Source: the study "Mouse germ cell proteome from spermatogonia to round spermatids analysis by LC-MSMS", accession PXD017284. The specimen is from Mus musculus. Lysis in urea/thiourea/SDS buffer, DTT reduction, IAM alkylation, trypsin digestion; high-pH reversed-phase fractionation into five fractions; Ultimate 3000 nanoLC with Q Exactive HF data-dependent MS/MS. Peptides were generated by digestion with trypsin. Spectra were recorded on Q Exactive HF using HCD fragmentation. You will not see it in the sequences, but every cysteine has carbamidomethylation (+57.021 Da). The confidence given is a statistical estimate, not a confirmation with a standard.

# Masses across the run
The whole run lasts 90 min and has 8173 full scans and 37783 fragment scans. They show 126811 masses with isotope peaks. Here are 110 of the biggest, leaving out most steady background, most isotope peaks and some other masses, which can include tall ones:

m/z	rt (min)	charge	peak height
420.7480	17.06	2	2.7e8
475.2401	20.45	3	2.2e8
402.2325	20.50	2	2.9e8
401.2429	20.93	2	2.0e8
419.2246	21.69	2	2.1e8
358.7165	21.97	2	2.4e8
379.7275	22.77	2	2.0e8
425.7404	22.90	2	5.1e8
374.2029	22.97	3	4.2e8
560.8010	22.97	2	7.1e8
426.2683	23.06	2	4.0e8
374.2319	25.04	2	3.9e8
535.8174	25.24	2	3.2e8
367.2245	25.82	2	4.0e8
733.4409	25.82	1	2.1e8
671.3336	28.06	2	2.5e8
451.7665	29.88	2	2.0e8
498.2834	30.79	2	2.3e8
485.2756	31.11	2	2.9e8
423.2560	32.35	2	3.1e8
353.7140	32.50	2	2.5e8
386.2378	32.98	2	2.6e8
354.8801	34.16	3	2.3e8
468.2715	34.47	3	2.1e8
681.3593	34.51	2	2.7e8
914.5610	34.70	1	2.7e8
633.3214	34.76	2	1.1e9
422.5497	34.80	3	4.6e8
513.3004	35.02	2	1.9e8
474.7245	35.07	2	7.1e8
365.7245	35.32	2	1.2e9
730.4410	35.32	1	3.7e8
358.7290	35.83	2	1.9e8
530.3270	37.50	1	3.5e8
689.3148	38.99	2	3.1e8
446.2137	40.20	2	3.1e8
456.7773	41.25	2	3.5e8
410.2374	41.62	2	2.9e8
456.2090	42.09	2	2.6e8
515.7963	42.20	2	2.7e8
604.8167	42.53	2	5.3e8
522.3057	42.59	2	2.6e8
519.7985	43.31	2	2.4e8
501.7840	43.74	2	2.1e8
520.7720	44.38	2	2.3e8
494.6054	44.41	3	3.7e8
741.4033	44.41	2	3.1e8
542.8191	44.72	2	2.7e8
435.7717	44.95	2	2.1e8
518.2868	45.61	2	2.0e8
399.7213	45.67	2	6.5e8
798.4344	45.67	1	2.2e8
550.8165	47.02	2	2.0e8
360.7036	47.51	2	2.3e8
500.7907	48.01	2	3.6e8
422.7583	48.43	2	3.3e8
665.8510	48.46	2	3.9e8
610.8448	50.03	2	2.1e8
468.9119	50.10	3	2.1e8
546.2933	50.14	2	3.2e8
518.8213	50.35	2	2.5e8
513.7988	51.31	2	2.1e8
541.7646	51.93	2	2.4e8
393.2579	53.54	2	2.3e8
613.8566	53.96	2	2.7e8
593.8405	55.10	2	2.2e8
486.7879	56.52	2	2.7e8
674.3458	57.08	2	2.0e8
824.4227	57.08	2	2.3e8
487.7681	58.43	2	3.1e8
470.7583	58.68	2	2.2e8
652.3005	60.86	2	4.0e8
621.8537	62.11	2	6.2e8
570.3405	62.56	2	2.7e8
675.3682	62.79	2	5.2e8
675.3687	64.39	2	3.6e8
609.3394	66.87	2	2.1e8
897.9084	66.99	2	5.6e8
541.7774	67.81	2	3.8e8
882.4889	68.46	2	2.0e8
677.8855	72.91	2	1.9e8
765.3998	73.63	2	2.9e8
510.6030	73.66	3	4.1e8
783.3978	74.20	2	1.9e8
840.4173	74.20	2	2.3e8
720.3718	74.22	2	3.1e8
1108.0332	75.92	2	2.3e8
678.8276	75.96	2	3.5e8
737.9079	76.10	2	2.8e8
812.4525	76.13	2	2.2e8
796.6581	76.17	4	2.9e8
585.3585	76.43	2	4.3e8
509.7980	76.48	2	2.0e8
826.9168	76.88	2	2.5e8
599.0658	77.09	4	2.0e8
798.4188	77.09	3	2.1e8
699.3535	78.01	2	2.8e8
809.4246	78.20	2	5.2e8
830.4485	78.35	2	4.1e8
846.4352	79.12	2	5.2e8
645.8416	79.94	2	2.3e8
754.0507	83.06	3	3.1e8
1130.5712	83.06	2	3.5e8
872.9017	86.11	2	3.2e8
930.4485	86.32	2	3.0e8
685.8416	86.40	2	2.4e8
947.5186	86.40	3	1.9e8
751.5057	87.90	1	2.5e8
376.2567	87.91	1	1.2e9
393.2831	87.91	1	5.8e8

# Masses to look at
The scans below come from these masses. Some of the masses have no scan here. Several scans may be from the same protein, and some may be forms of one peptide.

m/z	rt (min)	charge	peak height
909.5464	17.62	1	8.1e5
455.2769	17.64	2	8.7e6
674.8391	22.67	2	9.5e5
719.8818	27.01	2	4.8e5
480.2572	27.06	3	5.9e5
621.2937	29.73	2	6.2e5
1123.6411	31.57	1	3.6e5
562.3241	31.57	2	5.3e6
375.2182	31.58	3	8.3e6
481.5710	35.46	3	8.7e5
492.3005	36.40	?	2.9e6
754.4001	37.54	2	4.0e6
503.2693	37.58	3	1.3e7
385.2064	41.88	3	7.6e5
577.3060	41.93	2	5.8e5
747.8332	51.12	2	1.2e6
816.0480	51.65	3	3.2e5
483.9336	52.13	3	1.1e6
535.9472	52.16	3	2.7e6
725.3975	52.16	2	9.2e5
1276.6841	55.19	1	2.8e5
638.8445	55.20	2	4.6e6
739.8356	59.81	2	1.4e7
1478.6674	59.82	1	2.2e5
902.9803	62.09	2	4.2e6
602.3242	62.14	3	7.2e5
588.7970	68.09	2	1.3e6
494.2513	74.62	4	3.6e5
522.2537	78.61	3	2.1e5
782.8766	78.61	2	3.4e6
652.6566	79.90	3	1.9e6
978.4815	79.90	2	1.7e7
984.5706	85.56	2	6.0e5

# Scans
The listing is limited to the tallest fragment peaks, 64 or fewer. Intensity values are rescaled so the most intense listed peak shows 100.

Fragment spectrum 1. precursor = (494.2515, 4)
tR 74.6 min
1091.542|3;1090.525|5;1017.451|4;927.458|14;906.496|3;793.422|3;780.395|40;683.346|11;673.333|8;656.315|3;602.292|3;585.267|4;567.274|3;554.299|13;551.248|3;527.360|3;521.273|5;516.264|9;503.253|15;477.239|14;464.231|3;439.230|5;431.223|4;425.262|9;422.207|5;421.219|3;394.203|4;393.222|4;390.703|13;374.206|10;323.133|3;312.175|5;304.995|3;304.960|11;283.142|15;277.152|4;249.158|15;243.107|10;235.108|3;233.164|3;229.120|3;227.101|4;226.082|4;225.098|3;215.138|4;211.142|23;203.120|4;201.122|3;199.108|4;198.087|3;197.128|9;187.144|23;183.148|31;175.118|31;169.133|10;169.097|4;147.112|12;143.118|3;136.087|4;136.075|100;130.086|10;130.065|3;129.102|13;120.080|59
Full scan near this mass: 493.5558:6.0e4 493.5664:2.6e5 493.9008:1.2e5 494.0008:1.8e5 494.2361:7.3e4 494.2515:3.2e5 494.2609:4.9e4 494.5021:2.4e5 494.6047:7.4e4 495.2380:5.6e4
Sequence: QNPVYAPLYFPEELHR as its M+1 isotope
Posterior probability: 99%
Source protein: Heme oxygenase 1 (Hmox1, P14901)
Peak annotations: F immonium = 120.080 | Y immonium = 136.075 | int AP = 169.097 | int PV-CO = 169.133 | y(1)+ = 175.118 | int PL-CO = 183.148 | int PV = 197.128 | int PE-CO = 199.108 | int PL = 211.142 | b(2)-H2O+ = 225.098 | b(2)-NH3+ = 226.082 | int PE = 227.101 | int YA = 235.108 | b(2)+ = 243.107 | int LY-CO = 249.158 | int LY = 277.152 | y(2)+ = 312.175 | b(3)-NH3+ = 323.133 | int PLY = 374.206 | y(6)++ = 390.703 | b(4)-H2O+ = 421.219 | b(4)-NH3+ = 422.207 | y(3)+ = 425.262 | b(4)+ = 439.230 | y(7)++ = 464.231 | int PLYF = 521.273 | y(4)+ = 554.299 | b(5)-NH3+ = 585.267 | b(5)+ = 602.292 | b(6)-NH3+ = 656.315 | b(6)+ = 673.333 | y(5)+ = 683.346 | y(6)+ = 780.395 | y(7)+ = 927.458 | y(8)+ = 1090.525

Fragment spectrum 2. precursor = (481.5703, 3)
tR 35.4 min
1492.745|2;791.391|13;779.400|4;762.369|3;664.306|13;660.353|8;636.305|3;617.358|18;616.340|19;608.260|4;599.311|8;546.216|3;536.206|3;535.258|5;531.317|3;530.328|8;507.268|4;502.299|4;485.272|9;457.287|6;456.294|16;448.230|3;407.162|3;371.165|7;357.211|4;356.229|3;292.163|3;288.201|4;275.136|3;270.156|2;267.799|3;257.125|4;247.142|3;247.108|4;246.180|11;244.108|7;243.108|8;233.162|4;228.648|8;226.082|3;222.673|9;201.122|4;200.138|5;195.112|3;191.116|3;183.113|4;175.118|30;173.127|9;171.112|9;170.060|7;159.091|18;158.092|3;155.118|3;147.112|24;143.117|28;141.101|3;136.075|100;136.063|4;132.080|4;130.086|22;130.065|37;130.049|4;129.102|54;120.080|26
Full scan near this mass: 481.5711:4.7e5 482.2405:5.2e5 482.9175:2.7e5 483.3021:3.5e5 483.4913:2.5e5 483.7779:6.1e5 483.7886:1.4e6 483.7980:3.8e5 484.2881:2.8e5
Sequence: KYGWEYNQQVK
Posterior probability: 99%
Source protein: Thioredoxin reductase 3 (Txnrd3, Q99MD6)
Peak annotations: y(1)-H2O+ = 129.102 | y(1)-NH3+ = 130.086 | Y immonium = 136.075 | y(1)+ = 147.112 | W immonium = 159.091 | y(2)+ = 246.180 | b(2)-NH3+ = 275.136 | b(2)+ = 292.163 | y(3)-H2O+ = 356.229 | y(3)-NH3+ = 357.211 | int NQQ = 371.165 | y(4)-NH3+ = 485.272 | y(4)+ = 502.299 | a(4)+ = 507.268 | b(4)+ = 535.258 | y(5)-NH3+ = 599.311 | y(5)+ = 616.340 | b(5)+ = 664.306 | y(6)-NH3+ = 762.369 | y(6)+ = 779.400

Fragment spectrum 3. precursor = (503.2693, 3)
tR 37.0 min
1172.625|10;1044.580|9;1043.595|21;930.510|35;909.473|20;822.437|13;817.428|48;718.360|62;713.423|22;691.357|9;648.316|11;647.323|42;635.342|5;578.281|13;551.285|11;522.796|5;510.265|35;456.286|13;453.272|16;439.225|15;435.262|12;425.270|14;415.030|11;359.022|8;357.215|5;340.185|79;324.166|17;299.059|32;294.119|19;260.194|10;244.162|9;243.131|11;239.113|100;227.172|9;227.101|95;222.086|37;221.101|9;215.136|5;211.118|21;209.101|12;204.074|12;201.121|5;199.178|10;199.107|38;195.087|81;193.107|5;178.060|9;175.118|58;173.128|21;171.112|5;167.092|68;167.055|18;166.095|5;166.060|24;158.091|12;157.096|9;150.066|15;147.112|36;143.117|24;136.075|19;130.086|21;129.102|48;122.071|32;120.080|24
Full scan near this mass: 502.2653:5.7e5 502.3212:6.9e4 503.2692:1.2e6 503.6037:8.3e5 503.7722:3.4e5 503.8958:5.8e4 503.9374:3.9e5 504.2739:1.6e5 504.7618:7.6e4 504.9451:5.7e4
Sequence: THPELLVAHAYTR
Posterior probability: 99%
Source protein: Heme oxygenase 1 (Hmox1, P14901)
Peak annotations: Y immonium = 136.075 | y(1)-NH3+ = 158.091 | y(1)+ = 175.118 | a(2)+ = 211.118 | b(2)-H2O+ = 221.101 | b(2)+ = 239.113 | y(5)++ = 324.166 | int PEL = 340.185 | y(3)+ = 439.225 | int PELL = 453.272 | y(4)+ = 510.265 | y(11)++ = 635.342 | y(5)+ = 647.323 | y(6)+ = 718.360 | y(7)+ = 817.428 | y(8)+ = 930.510 | y(9)+ = 1043.595

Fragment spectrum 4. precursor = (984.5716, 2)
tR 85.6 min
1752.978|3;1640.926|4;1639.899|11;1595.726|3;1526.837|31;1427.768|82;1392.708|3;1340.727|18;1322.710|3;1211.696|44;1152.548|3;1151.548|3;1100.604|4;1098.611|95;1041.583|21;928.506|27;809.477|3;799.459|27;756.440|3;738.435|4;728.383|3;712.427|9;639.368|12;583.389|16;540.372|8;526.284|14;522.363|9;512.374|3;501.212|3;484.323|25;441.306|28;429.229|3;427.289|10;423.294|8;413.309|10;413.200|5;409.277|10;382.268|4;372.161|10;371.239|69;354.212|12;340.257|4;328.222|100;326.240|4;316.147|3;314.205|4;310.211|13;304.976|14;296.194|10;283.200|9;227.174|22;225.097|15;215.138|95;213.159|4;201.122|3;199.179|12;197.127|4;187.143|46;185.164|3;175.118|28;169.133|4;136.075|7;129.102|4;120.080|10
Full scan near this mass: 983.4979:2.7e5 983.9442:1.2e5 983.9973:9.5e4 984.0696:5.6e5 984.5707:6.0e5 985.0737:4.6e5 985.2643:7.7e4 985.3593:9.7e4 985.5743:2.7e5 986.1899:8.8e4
Sequence: TLLLVSELGLESEVLPVR as its M+1 isotope
Posterior probability: 99%
Source protein: Protoporphyrinogen oxidase (Ppox, P51175)
Peak annotations: y(1)+ = 175.118 | int LV-CO = 185.164 | a(2)+ = 187.143 | b(2)-H2O+ = 197.127 | int LL-CO = 199.179 | int LV = 213.159 | b(2)+ = 215.138 | int LL = 227.174 | b(3)-H2O+ = 310.211 | int VSE = 316.147 | int LLV = 326.240 | b(3)+ = 328.222 | int LLL = 340.257 | y(3)-NH3+ = 354.212 | y(3)+ = 371.239 | int VLPV = 409.277 | a(4)+ = 413.309 | b(4)-H2O+ = 423.294 | int LVSE = 429.229 | b(4)+ = 441.306 | y(4)+ = 484.323 | b(5)-H2O+ = 522.363 | b(5)+ = 540.372 | y(5)+ = 583.389 | y(6)+ = 712.427 | b(7)-H2O+ = 738.435 | b(7)+ = 756.440 | y(7)+ = 799.459 | y(8)+ = 928.506 | y(9)+ = 1041.583 | y(10)+ = 1098.611 | y(11)+ = 1211.696 | y(12)+ = 1340.727 | y(13)+ = 1427.768 | y(14)+ = 1526.837

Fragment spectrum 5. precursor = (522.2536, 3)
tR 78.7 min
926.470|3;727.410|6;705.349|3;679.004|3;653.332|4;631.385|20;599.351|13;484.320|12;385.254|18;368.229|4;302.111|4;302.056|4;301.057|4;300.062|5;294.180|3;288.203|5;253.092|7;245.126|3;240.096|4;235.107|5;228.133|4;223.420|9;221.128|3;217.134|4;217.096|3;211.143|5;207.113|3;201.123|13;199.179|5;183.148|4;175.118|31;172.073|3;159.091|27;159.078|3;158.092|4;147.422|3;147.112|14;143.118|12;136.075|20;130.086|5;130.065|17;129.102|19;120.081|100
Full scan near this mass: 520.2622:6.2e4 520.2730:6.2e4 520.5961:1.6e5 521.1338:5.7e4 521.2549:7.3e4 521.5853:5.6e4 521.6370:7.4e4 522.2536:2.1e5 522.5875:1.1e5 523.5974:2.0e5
Sequence: WDFNFQQDVPLR
Posterior probability: 99%
Source protein: Cyclin-dependent kinase inhibitor 1C (Cdkn1c, P49919)
Peak annotations: F immonium = 120.081 | y(1)-NH3+ = 158.092 | W immonium = 159.091 | y(1)+ = 175.118 | int PL-CO = 183.148 | int PL = 211.143 | y(2)+ = 288.203 | b(2)+ = 302.111 | y(3)-NH3+ = 368.229 | y(3)+ = 385.254 | y(4)+ = 484.320 | y(5)+ = 599.351 | y(6)+ = 727.410

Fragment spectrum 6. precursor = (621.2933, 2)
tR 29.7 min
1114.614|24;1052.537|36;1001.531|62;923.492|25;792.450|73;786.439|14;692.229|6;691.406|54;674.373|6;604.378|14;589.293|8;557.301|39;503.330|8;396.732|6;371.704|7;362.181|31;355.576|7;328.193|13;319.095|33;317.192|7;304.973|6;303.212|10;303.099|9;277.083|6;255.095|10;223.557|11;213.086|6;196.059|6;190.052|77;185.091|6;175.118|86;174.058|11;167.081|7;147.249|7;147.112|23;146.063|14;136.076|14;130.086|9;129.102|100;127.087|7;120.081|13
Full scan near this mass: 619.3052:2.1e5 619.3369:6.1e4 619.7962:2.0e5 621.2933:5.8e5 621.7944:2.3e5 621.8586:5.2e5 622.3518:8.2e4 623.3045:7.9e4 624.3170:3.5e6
Sequence: (+42.01)-M(+15.99)EMTSTSLKR
Posterior probability: 99%
Source protein: Pseudouridylate synthase 7 homolog (Pus7, Q91VU7)
Peak annotations: y(1)+ = 175.118 | b(1)+ = 190.052 | b(2)-CH4SO+ = 255.095 | y(2)+ = 303.212 | b(2)+ = 319.095 | y(7)++ = 396.732 | y(4)+ = 503.330 | prec-CH4SO++ = 589.293 | y(5)+ = 604.378 | y(6)-NH3+ = 674.373 | y(6)+ = 691.406 | y(7)+ = 792.450 | y(8)+ = 923.492 | y(9)+ = 1052.537
Another precursor seems to contribute: KLSQLQVEAAR, 2+, precursor 621.86. Ions: y(3)+ = 317.192 | y(7)+ = 786.439 | y(9)+ = 1001.531 | y(10)+ = 1114.614

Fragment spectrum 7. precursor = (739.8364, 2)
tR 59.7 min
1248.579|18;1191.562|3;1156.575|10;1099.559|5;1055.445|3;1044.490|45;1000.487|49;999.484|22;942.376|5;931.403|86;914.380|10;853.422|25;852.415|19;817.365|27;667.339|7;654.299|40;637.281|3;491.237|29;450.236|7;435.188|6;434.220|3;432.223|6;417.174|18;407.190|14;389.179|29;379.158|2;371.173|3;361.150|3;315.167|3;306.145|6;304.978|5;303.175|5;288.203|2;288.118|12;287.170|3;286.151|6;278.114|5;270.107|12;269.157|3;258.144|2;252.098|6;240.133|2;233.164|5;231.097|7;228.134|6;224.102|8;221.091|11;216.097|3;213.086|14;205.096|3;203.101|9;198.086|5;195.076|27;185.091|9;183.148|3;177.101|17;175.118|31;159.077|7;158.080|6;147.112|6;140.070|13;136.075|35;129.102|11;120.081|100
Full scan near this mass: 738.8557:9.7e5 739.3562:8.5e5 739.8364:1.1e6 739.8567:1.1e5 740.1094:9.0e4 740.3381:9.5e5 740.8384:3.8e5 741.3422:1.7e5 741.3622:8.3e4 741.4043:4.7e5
Sequence: ETGFINYYGMQR
Posterior probability: 99%
Source protein: Pseudouridylate synthase 7 homolog (Pus7, Q91VU7)
Peak annotations: F immonium = 120.081 | Y immonium = 136.075 | int TG = 159.077 | y(1)+ = 175.118 | int GF-CO = 177.101 | a(2)+ = 203.101 | int GF = 205.096 | b(2)-H2O+ = 213.086 | int IN = 228.134 | b(2)+ = 231.097 | b(3)-H2O+ = 270.107 | int NY = 278.114 | y(2)-NH3+ = 286.151 | b(3)+ = 288.118 | y(2)+ = 303.175 | int TGF = 306.145 | a(4)+ = 407.190 | b(4)-H2O+ = 417.174 | int GFIN = 432.223 | y(3)+ = 434.220 | b(4)+ = 435.188 | y(4)+ = 491.237 | y(5)-NH3+ = 637.281 | y(5)+ = 654.299 | y(6)+ = 817.365 | y(7)-NH3+ = 914.380 | y(7)+ = 931.403 | y(8)+ = 1044.490 | y(9)+ = 1191.562 | y(10)+ = 1248.579
Another precursor seems to contribute: YGTGVFGQSEYLR, 2+, precursor 738.86. Ions: b(2)+ = 221.091 | y(2)+ = 288.203 | b(4)+ = 379.158 | y(5)+ = 667.339 | y(7)+ = 852.415 | y(8)+ = 999.484

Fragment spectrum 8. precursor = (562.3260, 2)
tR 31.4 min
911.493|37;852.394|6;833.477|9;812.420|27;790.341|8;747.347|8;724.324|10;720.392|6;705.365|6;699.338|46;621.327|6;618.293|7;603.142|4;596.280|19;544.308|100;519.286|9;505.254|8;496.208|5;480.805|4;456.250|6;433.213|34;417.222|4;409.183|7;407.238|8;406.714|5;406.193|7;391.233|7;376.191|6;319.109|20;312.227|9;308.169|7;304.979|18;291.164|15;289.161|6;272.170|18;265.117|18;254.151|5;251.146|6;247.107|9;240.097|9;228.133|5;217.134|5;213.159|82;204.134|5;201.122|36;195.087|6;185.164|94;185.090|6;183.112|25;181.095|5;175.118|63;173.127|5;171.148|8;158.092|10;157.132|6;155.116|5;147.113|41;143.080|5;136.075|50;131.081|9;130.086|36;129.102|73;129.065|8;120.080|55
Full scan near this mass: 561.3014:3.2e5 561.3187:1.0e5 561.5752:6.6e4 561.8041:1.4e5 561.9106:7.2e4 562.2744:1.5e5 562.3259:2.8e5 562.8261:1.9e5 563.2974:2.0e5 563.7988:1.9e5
Sequence: VLVLHGGVSDK
Posterior probability: 90%
Source protein: Serine/threonine-protein phosphatase with EF-hands 2 (Ppef2, O35385)
Peak annotations: y(1)-H2O+ = 129.102 | y(1)-NH3+ = 130.086 | y(1)+ = 147.113 | a(2)+ = 185.164 | b(2)+ = 213.159 | int LHG = 308.169 | b(3)+ = 312.227 | y(8)++ = 406.714 | int VLHG = 407.238 | y(9)++ = 456.250 | y(5)+ = 505.254 | y(7)+ = 699.338 | y(8)+ = 812.420 | y(9)+ = 911.493

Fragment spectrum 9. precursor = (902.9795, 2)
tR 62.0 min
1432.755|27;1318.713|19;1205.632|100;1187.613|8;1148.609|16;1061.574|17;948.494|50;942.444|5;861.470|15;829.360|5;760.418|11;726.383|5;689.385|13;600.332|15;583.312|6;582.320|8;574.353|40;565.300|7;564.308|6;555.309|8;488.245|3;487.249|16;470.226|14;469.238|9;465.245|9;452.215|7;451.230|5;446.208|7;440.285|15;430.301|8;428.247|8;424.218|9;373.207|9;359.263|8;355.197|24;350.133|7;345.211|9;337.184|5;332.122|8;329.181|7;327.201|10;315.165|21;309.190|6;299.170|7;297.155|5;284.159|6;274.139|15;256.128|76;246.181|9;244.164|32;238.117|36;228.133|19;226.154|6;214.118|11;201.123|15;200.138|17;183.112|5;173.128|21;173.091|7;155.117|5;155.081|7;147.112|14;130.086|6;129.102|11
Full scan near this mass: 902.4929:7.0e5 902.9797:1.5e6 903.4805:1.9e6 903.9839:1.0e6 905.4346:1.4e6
Sequence: ATTVNIGSISTADGSALVK
Posterior probability: 99%
Source protein: Exosome complex component RRP43 (Exosc8, Q9D753)
Peak annotations: y(1)-H2O+ = 129.102 | y(1)-NH3+ = 130.086 | y(1)+ = 147.112 | b(2)-H2O+ = 155.081 | b(2)+ = 173.091 | int TV-CO = 173.128 | int TV-H2O = 183.112 | int NI-CO = 200.138 | int TV = 201.123 | int VN = 214.118 | int NI = 228.133 | y(2)+ = 246.181 | b(3)-H2O+ = 256.128 | b(3)+ = 274.139 | int TVN-H2O = 297.155 | int TVN = 315.165 | int VNI = 327.201 | int GSAL = 329.181 | a(4)+ = 345.211 | b(4)-H2O+ = 355.197 | y(3)+ = 359.263 | b(4)+ = 373.207 | int TVNI = 428.247 | y(4)+ = 430.301 | b(5)-H2O+ = 469.238 | b(5)-NH3+ = 470.226 | b(5)+ = 487.249 | y(6)+ = 574.353 | b(6)-H2O+ = 582.320 | b(6)-NH3+ = 583.312 | b(6)+ = 600.332 | y(7)+ = 689.385 | y(8)+ = 760.418 | y(9)+ = 861.470 | y(10)+ = 948.494 | y(11)+ = 1061.574 | y(12)+ = 1148.609 | y(13)-H2O+ = 1187.613 | y(13)+ = 1205.632 | y(14)+ = 1318.713 | y(15)+ = 1432.755

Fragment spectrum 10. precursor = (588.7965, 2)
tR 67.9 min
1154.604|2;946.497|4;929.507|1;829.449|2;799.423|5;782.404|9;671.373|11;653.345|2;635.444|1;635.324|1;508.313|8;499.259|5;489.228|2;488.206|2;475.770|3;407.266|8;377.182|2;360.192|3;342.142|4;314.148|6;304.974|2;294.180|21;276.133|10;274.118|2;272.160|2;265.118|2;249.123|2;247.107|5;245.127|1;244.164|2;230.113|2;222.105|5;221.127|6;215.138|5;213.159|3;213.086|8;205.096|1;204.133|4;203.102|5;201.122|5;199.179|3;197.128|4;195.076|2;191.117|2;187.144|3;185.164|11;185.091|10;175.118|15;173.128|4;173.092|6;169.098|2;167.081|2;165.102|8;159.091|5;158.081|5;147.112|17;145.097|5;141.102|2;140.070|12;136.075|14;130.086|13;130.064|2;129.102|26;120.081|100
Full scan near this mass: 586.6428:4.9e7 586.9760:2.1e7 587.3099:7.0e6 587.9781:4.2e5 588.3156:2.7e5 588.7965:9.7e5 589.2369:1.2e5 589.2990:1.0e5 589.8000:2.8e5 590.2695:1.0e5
Sequence: ETFQYTLFK
Posterior probability: 99%
Source protein: Protein arginine N-methyltransferase 9 (Prmt9, Q3U3W5)
Peak annotations: F immonium = 120.081 | y(1)-H2O+ = 129.102 | y(1)-NH3+ = 130.086 | Y immonium = 136.075 | y(1)+ = 147.112 | int TL-CO = 187.144 | int TL-H2O = 197.128 | a(2)+ = 203.102 | b(2)-H2O+ = 213.086 | int TL = 215.138 | int TF-CO = 221.127 | int YT-H2O = 247.107 | int TF = 249.123 | int YT = 265.118 | int FQ = 276.133 | y(2)+ = 294.180 | int TFQ = 377.182 | y(3)+ = 407.266 | b(4)-H2O+ = 488.206 | y(4)+ = 508.313 | y(5)+ = 671.373 | y(6)-NH3+ = 782.404 | y(6)+ = 799.423 | y(7)+ = 946.497

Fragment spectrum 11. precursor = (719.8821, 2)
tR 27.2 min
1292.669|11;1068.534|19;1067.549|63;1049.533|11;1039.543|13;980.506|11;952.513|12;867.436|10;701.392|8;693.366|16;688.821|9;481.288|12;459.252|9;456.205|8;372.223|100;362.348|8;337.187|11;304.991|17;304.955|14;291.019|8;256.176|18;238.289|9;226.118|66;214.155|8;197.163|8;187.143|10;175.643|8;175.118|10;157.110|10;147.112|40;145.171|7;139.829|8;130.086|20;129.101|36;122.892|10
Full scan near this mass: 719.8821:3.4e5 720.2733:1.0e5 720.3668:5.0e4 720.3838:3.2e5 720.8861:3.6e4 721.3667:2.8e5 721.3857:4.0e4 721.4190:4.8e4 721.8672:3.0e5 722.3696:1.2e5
Sequence: RVPGAPDSSLSPQK
Posterior probability: 99%
Source protein: S-adenosyl-L-methionine-dependent tRNA 4-demethylwyosine synthase TYW1 (Tyw1, Q8BJM7)
Peak annotations: y(1)-H2O+ = 129.101 | y(1)-NH3+ = 130.086 | y(1)+ = 147.112 | int PQ = 226.118 | b(2)+ = 256.176 | y(3)+ = 372.223 | y(4)+ = 459.252 | b(5)+ = 481.288 | b(7)+ = 693.366 | b(9)+ = 867.436 | a(10)+ = 952.513 | b(10)+ = 980.506 | b(11)-H2O+ = 1049.533 | b(11)+ = 1067.549 | y(11)-H2O+ = 1068.534 | b(13)+ = 1292.669

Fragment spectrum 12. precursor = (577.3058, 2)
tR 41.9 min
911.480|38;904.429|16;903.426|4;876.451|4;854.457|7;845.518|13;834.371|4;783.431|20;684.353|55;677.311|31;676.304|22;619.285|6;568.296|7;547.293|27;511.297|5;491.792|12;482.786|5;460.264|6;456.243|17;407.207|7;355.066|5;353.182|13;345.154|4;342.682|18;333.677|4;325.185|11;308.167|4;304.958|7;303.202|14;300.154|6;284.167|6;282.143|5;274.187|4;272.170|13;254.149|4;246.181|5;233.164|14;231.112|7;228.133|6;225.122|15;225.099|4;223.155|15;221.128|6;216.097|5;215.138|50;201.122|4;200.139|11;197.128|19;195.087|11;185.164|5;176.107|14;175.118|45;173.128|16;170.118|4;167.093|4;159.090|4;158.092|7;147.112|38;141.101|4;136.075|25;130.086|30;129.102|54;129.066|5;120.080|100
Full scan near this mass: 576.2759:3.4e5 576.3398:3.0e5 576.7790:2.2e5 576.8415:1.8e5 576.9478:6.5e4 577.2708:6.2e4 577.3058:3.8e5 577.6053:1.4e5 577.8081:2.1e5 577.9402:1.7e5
Sequence: ELGAVHSWVR
Posterior probability: 99%
Source protein: Period circadian protein homolog 1 (Per1, O35973)
Peak annotations: y(1)-NH3+ = 158.092 | W immonium = 159.090 | y(1)+ = 175.118 | a(2)+ = 215.138 | b(2)-H2O+ = 225.122 | int GAV = 228.133 | y(2)+ = 274.187 | b(3)-H2O+ = 282.143 | b(3)+ = 300.154 | y(5)-H2O++ = 333.677 | y(5)++ = 342.682 | b(4)-H2O+ = 353.182 | y(8)++ = 456.243 | y(3)+ = 460.264 | y(4)+ = 547.293 | prec-H2O++ = 568.296 | y(5)+ = 684.353 | y(7)+ = 854.457 | y(8)+ = 911.480

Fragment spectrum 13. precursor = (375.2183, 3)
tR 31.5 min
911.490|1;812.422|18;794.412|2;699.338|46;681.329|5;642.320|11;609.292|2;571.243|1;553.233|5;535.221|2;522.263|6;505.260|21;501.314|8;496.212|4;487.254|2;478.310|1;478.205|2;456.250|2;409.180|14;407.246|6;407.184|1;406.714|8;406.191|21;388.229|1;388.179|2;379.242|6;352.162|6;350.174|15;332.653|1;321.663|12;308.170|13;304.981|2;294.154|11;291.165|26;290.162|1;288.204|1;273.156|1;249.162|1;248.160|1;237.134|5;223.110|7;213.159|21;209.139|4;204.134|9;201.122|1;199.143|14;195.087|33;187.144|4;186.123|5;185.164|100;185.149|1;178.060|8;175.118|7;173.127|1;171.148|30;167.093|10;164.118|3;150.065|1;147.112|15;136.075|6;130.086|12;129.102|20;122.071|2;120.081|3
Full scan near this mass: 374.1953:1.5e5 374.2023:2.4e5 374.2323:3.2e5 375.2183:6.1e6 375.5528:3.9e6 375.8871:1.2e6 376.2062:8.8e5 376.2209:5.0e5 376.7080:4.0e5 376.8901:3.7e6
Same neutral mass as scan 8, at another charge and at about the same time. Recurring here: scan 8's b(2)+, y(1)+, y(5)+, y(7)+, y(8)+, y(8)++, y(9)+ and y(9)++.
Sequence: VLVLHGGVSDK
Posterior probability: 55%
Other possibilities: VLVLGHGVSDK (confidence 40%)
These differ by one swap of neighbours.
Source protein: Serine/threonine-protein phosphatase with EF-hands 2 (Ppef2, O35385), if the peptide is right
Peak annotations (top candidate): y(1)-H2O+ = 129.102 | y(1)-NH3+ = 130.086 | y(1)+ = 147.112 | int HG-CO = 167.093 | a(2)+ = 185.164 | int HG = 195.087 | b(2)+ = 213.159 | int LHG = 308.170 | y(7)++ = 350.174 | b(8)-H2O++ = 379.242 | y(8)++ = 406.714 | y(9)++ = 456.250 | y(5)-H2O+ = 487.254 | y(5)+ = 505.260 | y(7)-H2O+ = 681.329 | y(7)+ = 699.338 | y(8)-H2O+ = 794.412 | y(8)+ = 812.422 | y(9)+ = 911.490

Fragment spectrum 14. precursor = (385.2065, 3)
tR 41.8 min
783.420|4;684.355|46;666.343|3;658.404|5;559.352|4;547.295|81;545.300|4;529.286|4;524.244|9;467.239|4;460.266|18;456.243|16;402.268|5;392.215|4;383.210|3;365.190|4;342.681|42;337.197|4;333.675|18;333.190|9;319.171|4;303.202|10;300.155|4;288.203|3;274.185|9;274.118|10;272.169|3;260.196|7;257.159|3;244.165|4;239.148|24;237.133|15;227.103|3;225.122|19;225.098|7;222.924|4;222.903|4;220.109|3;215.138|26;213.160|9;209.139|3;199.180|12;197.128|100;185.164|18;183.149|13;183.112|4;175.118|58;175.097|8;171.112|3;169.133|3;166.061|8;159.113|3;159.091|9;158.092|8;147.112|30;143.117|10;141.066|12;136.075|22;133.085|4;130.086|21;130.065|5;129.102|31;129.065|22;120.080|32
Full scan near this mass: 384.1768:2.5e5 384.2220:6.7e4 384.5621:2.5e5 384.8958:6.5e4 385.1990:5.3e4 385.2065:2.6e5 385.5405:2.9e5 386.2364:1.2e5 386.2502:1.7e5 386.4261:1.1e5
Same neutral mass as scan 12, at another charge and at about the same time. Shared peaks include scan 12's b(3)+, y(1)+, y(2)+, y(3)+, y(4)+, y(5)+, y(5)++ and y(8)++.
Sequence: ELGAVHSWVR
Posterior probability: 99%
Source protein: Period circadian protein homolog 1 (Per1, O35973)
Peak annotations: int GA = 129.065 | int LG-CO = 143.117 | y(1)-NH3+ = 158.092 | W immonium = 159.091 | int LG = 171.112 | y(1)+ = 175.118 | int VH-CO = 209.139 | a(2)+ = 215.138 | int HS = 225.098 | b(2)-H2O+ = 225.122 | int VH = 237.133 | y(2)-NH3+ = 257.159 | int SW = 274.118 | y(2)+ = 274.185 | b(3)+ = 300.155 | y(5)-H2O++ = 333.675 | y(5)++ = 342.681 | int GAVH = 365.190 | y(6)-H2O++ = 383.210 | y(6)++ = 392.215 | y(8)++ = 456.243 | y(3)+ = 460.266 | y(4)-H2O+ = 529.286 | y(4)+ = 547.295 | y(5)-H2O+ = 666.343 | y(5)+ = 684.355 | y(6)+ = 783.420

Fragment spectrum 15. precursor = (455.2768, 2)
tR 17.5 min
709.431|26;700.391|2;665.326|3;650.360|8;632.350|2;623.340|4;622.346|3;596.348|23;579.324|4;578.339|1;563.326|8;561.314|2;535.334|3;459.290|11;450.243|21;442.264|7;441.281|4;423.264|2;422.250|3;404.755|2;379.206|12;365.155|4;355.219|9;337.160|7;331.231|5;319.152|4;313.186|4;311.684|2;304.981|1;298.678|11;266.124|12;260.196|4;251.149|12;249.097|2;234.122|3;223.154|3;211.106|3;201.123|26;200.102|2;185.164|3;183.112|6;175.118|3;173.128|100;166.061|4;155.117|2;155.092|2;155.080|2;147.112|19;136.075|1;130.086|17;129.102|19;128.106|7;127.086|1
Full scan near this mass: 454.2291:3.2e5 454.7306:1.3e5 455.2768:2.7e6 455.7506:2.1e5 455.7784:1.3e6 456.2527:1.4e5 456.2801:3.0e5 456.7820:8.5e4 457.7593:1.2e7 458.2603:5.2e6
Sequence: TVIHQAIK
Posterior probability: 99%
Source protein: Pseudouridylate synthase 7 homolog (Pus7, Q91VU7)
Peak annotations: y(1)-H2O+ = 129.102 | y(1)-NH3+ = 130.086 | y(1)+ = 147.112 | a(2)+ = 173.128 | b(2)-H2O+ = 183.112 | int QA = 200.102 | b(2)+ = 201.123 | int IH-CO = 223.154 | int IH = 251.149 | y(2)+ = 260.196 | int HQ = 266.124 | y(5)++ = 298.678 | int QAI = 313.186 | y(3)+ = 331.231 | int HQA = 337.160 | y(6)++ = 355.219 | int IHQ = 379.206 | y(7)++ = 404.755 | y(4)-H2O+ = 441.281 | y(4)-NH3+ = 442.264 | int IHQA = 450.243 | y(4)+ = 459.290 | b(5)-H2O+ = 561.314 | b(5)+ = 579.324 | y(5)+ = 596.348 | b(6)-H2O+ = 632.350 | b(6)+ = 650.360 | y(6)+ = 709.431

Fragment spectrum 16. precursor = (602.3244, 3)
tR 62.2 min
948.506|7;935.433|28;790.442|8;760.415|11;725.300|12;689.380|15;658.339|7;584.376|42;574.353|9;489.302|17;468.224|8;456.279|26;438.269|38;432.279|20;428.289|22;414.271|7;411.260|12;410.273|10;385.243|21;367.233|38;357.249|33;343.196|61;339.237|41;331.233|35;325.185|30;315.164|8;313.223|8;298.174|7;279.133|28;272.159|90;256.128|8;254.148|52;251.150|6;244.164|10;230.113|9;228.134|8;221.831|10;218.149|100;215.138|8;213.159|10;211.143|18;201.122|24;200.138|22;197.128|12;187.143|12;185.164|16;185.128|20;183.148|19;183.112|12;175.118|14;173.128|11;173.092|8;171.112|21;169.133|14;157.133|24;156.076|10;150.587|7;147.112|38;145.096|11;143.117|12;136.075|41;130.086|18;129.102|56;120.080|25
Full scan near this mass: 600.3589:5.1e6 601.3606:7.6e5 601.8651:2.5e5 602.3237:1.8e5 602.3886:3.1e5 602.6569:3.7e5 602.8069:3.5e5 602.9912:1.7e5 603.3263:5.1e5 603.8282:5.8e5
The same neutral mass as scan 9, at another charge and at about the same time. Shared peaks include scan 9's b(2)+, y(1)+, y(6)+, y(7)+ and y(8)+.
Sequence: ATTVNIGSISTADGSALVK
Posterior probability: 90%
Source protein: Exosome complex component RRP43 (Exosc8, Q9D753)
Peak annotations: y(1)-H2O+ = 129.102 | y(1)-NH3+ = 130.086 | a(2)+ = 145.096 | y(1)+ = 147.112 | b(2)+ = 173.092 | b(3)-H2O+ = 256.128 | y(6)+ = 574.353 | y(7)+ = 689.380 | y(8)+ = 760.415

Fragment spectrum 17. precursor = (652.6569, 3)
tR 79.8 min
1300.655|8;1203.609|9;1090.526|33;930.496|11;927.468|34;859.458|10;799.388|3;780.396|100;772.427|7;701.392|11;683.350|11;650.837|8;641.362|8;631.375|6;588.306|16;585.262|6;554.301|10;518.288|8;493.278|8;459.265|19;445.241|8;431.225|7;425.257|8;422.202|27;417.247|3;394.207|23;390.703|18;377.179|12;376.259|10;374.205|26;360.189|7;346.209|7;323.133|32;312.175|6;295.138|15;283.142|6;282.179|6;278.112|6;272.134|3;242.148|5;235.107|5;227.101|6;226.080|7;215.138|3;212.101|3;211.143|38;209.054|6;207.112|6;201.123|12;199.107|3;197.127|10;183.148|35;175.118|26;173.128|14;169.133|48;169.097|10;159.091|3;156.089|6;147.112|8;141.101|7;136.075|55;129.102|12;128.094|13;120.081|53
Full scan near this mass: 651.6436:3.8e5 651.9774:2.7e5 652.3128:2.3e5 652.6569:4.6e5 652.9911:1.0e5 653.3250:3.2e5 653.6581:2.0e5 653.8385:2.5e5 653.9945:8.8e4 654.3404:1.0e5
Sequence: (-17.03)-QNPVYAPLYFPEELHR
Posterior probability: 99%
Source protein: Heme oxygenase 1 (Hmox1, P14901)
Peak annotations: F immonium = 120.081 | Y immonium = 136.075 | int AP-CO = 141.101 | int AP = 169.097 | int PV-CO = 169.133 | y(1)+ = 175.118 | int PL-CO = 183.148 | int PV = 197.127 | int PE-CO = 199.107 | int YA-CO = 207.112 | b(2)-NH3+ = 209.054 | int PL = 211.143 | int NP = 212.101 | b(2)+ = 226.080 | int PE = 227.101 | int YA = 235.107 | int APL = 282.179 | a(3)+ = 295.138 | y(2)+ = 312.175 | b(3)+ = 323.133 | int PVY = 360.189 | int PLY = 374.205 | y(6)++ = 390.703 | a(4)+ = 394.207 | b(4)+ = 422.202 | y(3)+ = 425.257 | int PVYA = 431.225 | int YAPL = 445.241 | y(4)+ = 554.301 | b(5)+ = 585.262 | int PVYAPL = 641.362 | y(10)++ = 650.837 | y(5)+ = 683.350 | y(6)+ = 780.396 | y(7)+ = 927.468 | y(8)+ = 1090.526 | y(9)+ = 1203.609 | y(10)+ = 1300.655

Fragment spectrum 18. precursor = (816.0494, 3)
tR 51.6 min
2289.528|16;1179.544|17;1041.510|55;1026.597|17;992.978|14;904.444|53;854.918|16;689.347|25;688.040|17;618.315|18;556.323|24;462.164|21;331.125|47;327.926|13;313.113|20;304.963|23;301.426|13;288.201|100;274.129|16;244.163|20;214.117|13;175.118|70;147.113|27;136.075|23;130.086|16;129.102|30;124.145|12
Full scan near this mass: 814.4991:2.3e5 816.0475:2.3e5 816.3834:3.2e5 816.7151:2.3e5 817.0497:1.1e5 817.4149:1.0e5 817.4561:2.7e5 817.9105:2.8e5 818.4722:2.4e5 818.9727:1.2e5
Sequence: DSQMYLSHVASSVHSQASVAGER
Posterior probability: 90%
Source protein: Predicted gene, 61616 (Gm61616, A0ABA7IXC9)
Peak annotations: Y immonium = 136.075 | y(1)+ = 175.118 | b(3)-H2O+ = 313.113 | b(3)+ = 331.125 | b(4)+ = 462.164 | y(6)+ = 618.315 | y(7)+ = 689.347 | y(17)++ = 854.918 | y(9)+ = 904.444 | y(19)++ = 992.978 | y(10)+ = 1041.510

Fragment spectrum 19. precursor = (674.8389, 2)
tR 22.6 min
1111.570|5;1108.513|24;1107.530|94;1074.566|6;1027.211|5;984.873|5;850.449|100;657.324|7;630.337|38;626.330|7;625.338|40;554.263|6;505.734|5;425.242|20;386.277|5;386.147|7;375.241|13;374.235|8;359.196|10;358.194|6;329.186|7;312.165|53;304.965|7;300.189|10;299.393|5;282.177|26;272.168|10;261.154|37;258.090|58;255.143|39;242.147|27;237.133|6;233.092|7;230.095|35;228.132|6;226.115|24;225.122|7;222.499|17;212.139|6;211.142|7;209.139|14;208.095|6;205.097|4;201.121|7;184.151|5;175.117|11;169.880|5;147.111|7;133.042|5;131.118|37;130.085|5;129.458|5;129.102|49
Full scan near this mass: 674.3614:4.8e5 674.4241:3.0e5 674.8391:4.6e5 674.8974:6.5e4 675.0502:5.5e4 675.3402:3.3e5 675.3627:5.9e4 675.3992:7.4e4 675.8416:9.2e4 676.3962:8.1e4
Sequence: LQPCPQPQQPR
Posterior probability: 98%
Source protein: Predicted gene, 61616 (Gm61616, A0ABA7IXC9)
Peak annotations: C(cam) immonium = 133.042 | y(1)+ = 175.117 | b(2)-NH3+ = 225.122 | b(2)+ = 242.147 | y(2)-NH3+ = 255.143 | y(2)+ = 272.168 | int QPC = 386.147 | y(8)++ = 505.734 | y(9)++ = 554.263 | y(5)+ = 625.338 | y(7)+ = 850.449 | y(9)+ = 1107.530

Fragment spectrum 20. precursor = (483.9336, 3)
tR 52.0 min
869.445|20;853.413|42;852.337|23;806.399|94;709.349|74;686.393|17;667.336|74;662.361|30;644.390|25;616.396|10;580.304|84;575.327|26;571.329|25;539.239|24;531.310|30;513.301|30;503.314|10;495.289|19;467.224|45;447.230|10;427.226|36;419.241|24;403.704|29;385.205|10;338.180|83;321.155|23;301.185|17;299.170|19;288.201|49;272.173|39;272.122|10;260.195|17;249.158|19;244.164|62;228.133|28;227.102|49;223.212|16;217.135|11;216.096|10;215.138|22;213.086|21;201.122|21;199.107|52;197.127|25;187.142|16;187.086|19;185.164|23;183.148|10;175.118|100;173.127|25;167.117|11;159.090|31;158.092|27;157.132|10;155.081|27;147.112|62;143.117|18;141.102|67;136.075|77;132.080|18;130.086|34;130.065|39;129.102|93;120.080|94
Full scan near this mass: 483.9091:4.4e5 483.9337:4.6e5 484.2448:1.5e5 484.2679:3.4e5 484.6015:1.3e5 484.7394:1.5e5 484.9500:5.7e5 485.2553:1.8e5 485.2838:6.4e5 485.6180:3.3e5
Sequence: KLSTTLPEIEYR
Posterior probability: 99%
Source protein: Macoilin (Maco1, Q7TQE6)
Peak annotations: Y immonium = 136.075 | y(1)-NH3+ = 158.092 | y(1)+ = 175.118 | y(2)-NH3+ = 321.155 | y(2)+ = 338.180 | y(6)++ = 403.704 | y(3)+ = 467.224 | a(5)+ = 503.314 | b(5)-H2O+ = 513.301 | b(5)+ = 531.310 | y(4)+ = 580.304 | a(6)+ = 616.396 | b(6)+ = 644.390 | y(5)+ = 709.349 | y(6)+ = 806.399

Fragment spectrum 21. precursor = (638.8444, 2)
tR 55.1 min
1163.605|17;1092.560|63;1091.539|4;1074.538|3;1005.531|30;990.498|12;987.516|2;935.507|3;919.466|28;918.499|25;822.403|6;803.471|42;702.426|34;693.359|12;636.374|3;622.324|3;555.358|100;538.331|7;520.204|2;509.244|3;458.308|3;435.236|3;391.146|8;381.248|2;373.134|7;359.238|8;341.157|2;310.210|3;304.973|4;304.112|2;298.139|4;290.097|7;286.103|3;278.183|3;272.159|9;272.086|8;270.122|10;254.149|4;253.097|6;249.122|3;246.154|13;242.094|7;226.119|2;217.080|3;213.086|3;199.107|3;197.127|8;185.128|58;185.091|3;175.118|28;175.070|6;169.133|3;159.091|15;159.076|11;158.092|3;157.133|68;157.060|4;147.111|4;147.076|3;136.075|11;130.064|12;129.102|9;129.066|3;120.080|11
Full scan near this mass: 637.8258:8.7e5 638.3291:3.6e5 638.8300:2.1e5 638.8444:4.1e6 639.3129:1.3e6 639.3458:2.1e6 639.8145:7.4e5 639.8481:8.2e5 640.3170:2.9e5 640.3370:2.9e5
Sequence: LASSDTFPVIAR
Posterior probability: 99%
Source protein: Cyclin-dependent kinase inhibitor 1C (Cdkn1c, P49919)
Peak annotations: F immonium = 120.080 | int SS-CO = 147.076 | int SS-H2O = 157.060 | a(2)+ = 157.133 | y(1)-NH3+ = 158.092 | int AS = 159.076 | int PV-CO = 169.133 | int SS = 175.070 | y(1)+ = 175.118 | b(2)+ = 185.128 | int PV = 197.127 | int DT = 217.080 | y(2)+ = 246.154 | int TF = 249.122 | b(3)-H2O+ = 254.149 | int SSD-H2O = 272.086 | b(3)+ = 272.159 | int SDT-H2O = 286.103 | int SSD = 290.097 | int SDT = 304.112 | int PVI = 310.210 | y(3)+ = 359.238 | int PVIA = 381.248 | int SSDT = 391.146 | y(4)+ = 458.308 | y(5)-NH3+ = 538.331 | y(5)+ = 555.358 | y(6)+ = 702.426 | y(7)+ = 803.471 | y(8)+ = 918.499 | y(9)-H2O+ = 987.516 | y(9)+ = 1005.531 | y(10)+ = 1092.560 | y(11)+ = 1163.605

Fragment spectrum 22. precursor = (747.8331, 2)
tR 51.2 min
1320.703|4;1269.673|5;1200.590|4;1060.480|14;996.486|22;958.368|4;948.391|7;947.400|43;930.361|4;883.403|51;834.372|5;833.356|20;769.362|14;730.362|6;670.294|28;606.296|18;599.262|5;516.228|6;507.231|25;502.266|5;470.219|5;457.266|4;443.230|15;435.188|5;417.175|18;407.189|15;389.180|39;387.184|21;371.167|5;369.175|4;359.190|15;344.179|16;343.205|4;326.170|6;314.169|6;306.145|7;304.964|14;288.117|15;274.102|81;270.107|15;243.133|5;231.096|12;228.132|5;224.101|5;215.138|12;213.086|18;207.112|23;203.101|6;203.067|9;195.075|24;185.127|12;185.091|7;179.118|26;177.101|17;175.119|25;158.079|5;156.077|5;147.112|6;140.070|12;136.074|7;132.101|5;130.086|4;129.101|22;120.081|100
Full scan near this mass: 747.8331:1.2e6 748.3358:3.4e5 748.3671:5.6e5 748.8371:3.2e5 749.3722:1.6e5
Against scan 7, the neutral mass is about 15.99 Da heavier. The peaks in common include that scan's b(2)+, b(3)+, b(4)+ and y(1)+. Shifted by that mass: scan 7's y(4)+ to 507.231, y(5)+ to 670.294, y(6)+ to 833.356, y(7)+ to 947.400, y(8)+ to 1060.480.
Sequence: ETGFINYYGM(+15.99)QR
Posterior probability: 99%
Source protein: Pseudouridylate synthase 7 homolog (Pus7, Q91VU7)
Peak annotations: F immonium = 120.081 | Y immonium = 136.074 | y(1)+ = 175.119 | a(2)+ = 203.101 | b(2)-H2O+ = 213.086 | b(2)+ = 231.096 | b(3)-H2O+ = 270.107 | b(3)+ = 288.117 | int TGF = 306.145 | a(4)+ = 407.189 | b(4)-H2O+ = 417.175 | b(4)+ = 435.188 | y(4)+ = 507.231 | y(5)-CH4SO+ = 606.296 | y(5)+ = 670.294 | y(6)-CH4SO+ = 769.362 | y(6)+ = 833.356 | y(7)-CH4SO+ = 883.403 | y(7)+ = 947.400 | y(8)-CH4SO+ = 996.486 | y(8)+ = 1060.480

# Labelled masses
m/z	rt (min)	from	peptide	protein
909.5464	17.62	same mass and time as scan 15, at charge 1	TVIHQAIK	Pus7
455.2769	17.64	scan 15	TVIHQAIK	Pus7
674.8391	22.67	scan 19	LQPCPQPQQPR	Predicted gene, 61616 (A0ABA7IXC9)
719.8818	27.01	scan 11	RVPGAPDSSLSPQK	Tyw1
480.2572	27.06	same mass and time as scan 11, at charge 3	RVPGAPDSSLSPQK	Tyw1
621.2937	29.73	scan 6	(+42.01)-M(+15.99)EMTSTSLKR	Pus7
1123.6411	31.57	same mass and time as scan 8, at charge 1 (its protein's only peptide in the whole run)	VLVLHGGVSDK	Ppef2 (rests on one peptide)
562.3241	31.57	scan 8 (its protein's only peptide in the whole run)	VLVLHGGVSDK	Ppef2 (rests on one peptide)
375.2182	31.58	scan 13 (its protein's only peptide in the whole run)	VLVLHGGVSDK (uncertain)	Ppef2, if the peptide is right (rests on one peptide)
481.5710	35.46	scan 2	KYGWEYNQQVK	Txnrd3
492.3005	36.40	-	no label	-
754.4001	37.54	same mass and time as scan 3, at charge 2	THPELLVAHAYTR	Hmox1
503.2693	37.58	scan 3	THPELLVAHAYTR	Hmox1
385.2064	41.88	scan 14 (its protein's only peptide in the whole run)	ELGAVHSWVR	Per1 (rests on one peptide)
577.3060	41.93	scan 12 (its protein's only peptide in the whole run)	ELGAVHSWVR	Per1 (rests on one peptide)
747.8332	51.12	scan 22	ETGFINYYGM(+15.99)QR	Pus7
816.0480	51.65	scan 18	DSQMYLSHVASSVHSQASVAGER	Predicted gene, 61616 (A0ABA7IXC9)
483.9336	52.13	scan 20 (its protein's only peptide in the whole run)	KLSTTLPEIEYR	Maco1 (rests on one peptide)
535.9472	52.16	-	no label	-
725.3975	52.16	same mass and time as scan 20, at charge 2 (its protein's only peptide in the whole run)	KLSTTLPEIEYR	Maco1 (rests on one peptide)
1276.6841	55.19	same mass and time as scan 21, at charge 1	LASSDTFPVIAR	Cdkn1c
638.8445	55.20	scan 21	LASSDTFPVIAR	Cdkn1c
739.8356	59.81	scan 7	ETGFINYYGMQR	Pus7
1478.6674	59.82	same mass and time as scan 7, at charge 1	ETGFINYYGMQR	Pus7
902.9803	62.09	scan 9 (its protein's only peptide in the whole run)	ATTVNIGSISTADGSALVK	Exosc8 (rests on one peptide)
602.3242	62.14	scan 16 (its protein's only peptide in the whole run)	ATTVNIGSISTADGSALVK	Exosc8 (rests on one peptide)
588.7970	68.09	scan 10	ETFQYTLFK	Prmt9
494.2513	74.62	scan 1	QNPVYAPLYFPEELHR as its M+1 isotope	Hmox1
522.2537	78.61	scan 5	WDFNFQQDVPLR	Cdkn1c
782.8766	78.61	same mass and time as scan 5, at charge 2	WDFNFQQDVPLR	Cdkn1c
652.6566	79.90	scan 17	(-17.03)-QNPVYAPLYFPEELHR	Hmox1
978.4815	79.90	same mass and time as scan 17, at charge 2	(-17.03)-QNPVYAPLYFPEELHR	Hmox1
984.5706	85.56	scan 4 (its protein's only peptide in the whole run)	TLLLVSELGLESEVLPVR as its M+1 isotope	Ppox (rests on one peptide)

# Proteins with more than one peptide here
- Scans 1, 3 and 17: 2 peptides of Heme oxygenase 1 (Hmox1, P14901). These scans cover residues 70-85 and 124-136 of its 289 residues.
- Scans 5 and 21: 2 peptides of Cyclin-dependent kinase inhibitor 1C (Cdkn1c, P49919). These scans cover residues 17-28 and 63-74 of its 348 residues.
- Scans 6, 7, 15 and 22: 3 peptides of Pseudouridylate synthase 7 homolog (Pus7, Q91VU7). These scans cover residues 1-10, 204-211 and 367-378 of its 660 residues.
- Scans 18 and 19: 2 peptides of Predicted gene, 61616 (Gm61616, A0ABA7IXC9). These scans cover residues 407-429 and 686-696 of its 965 residues.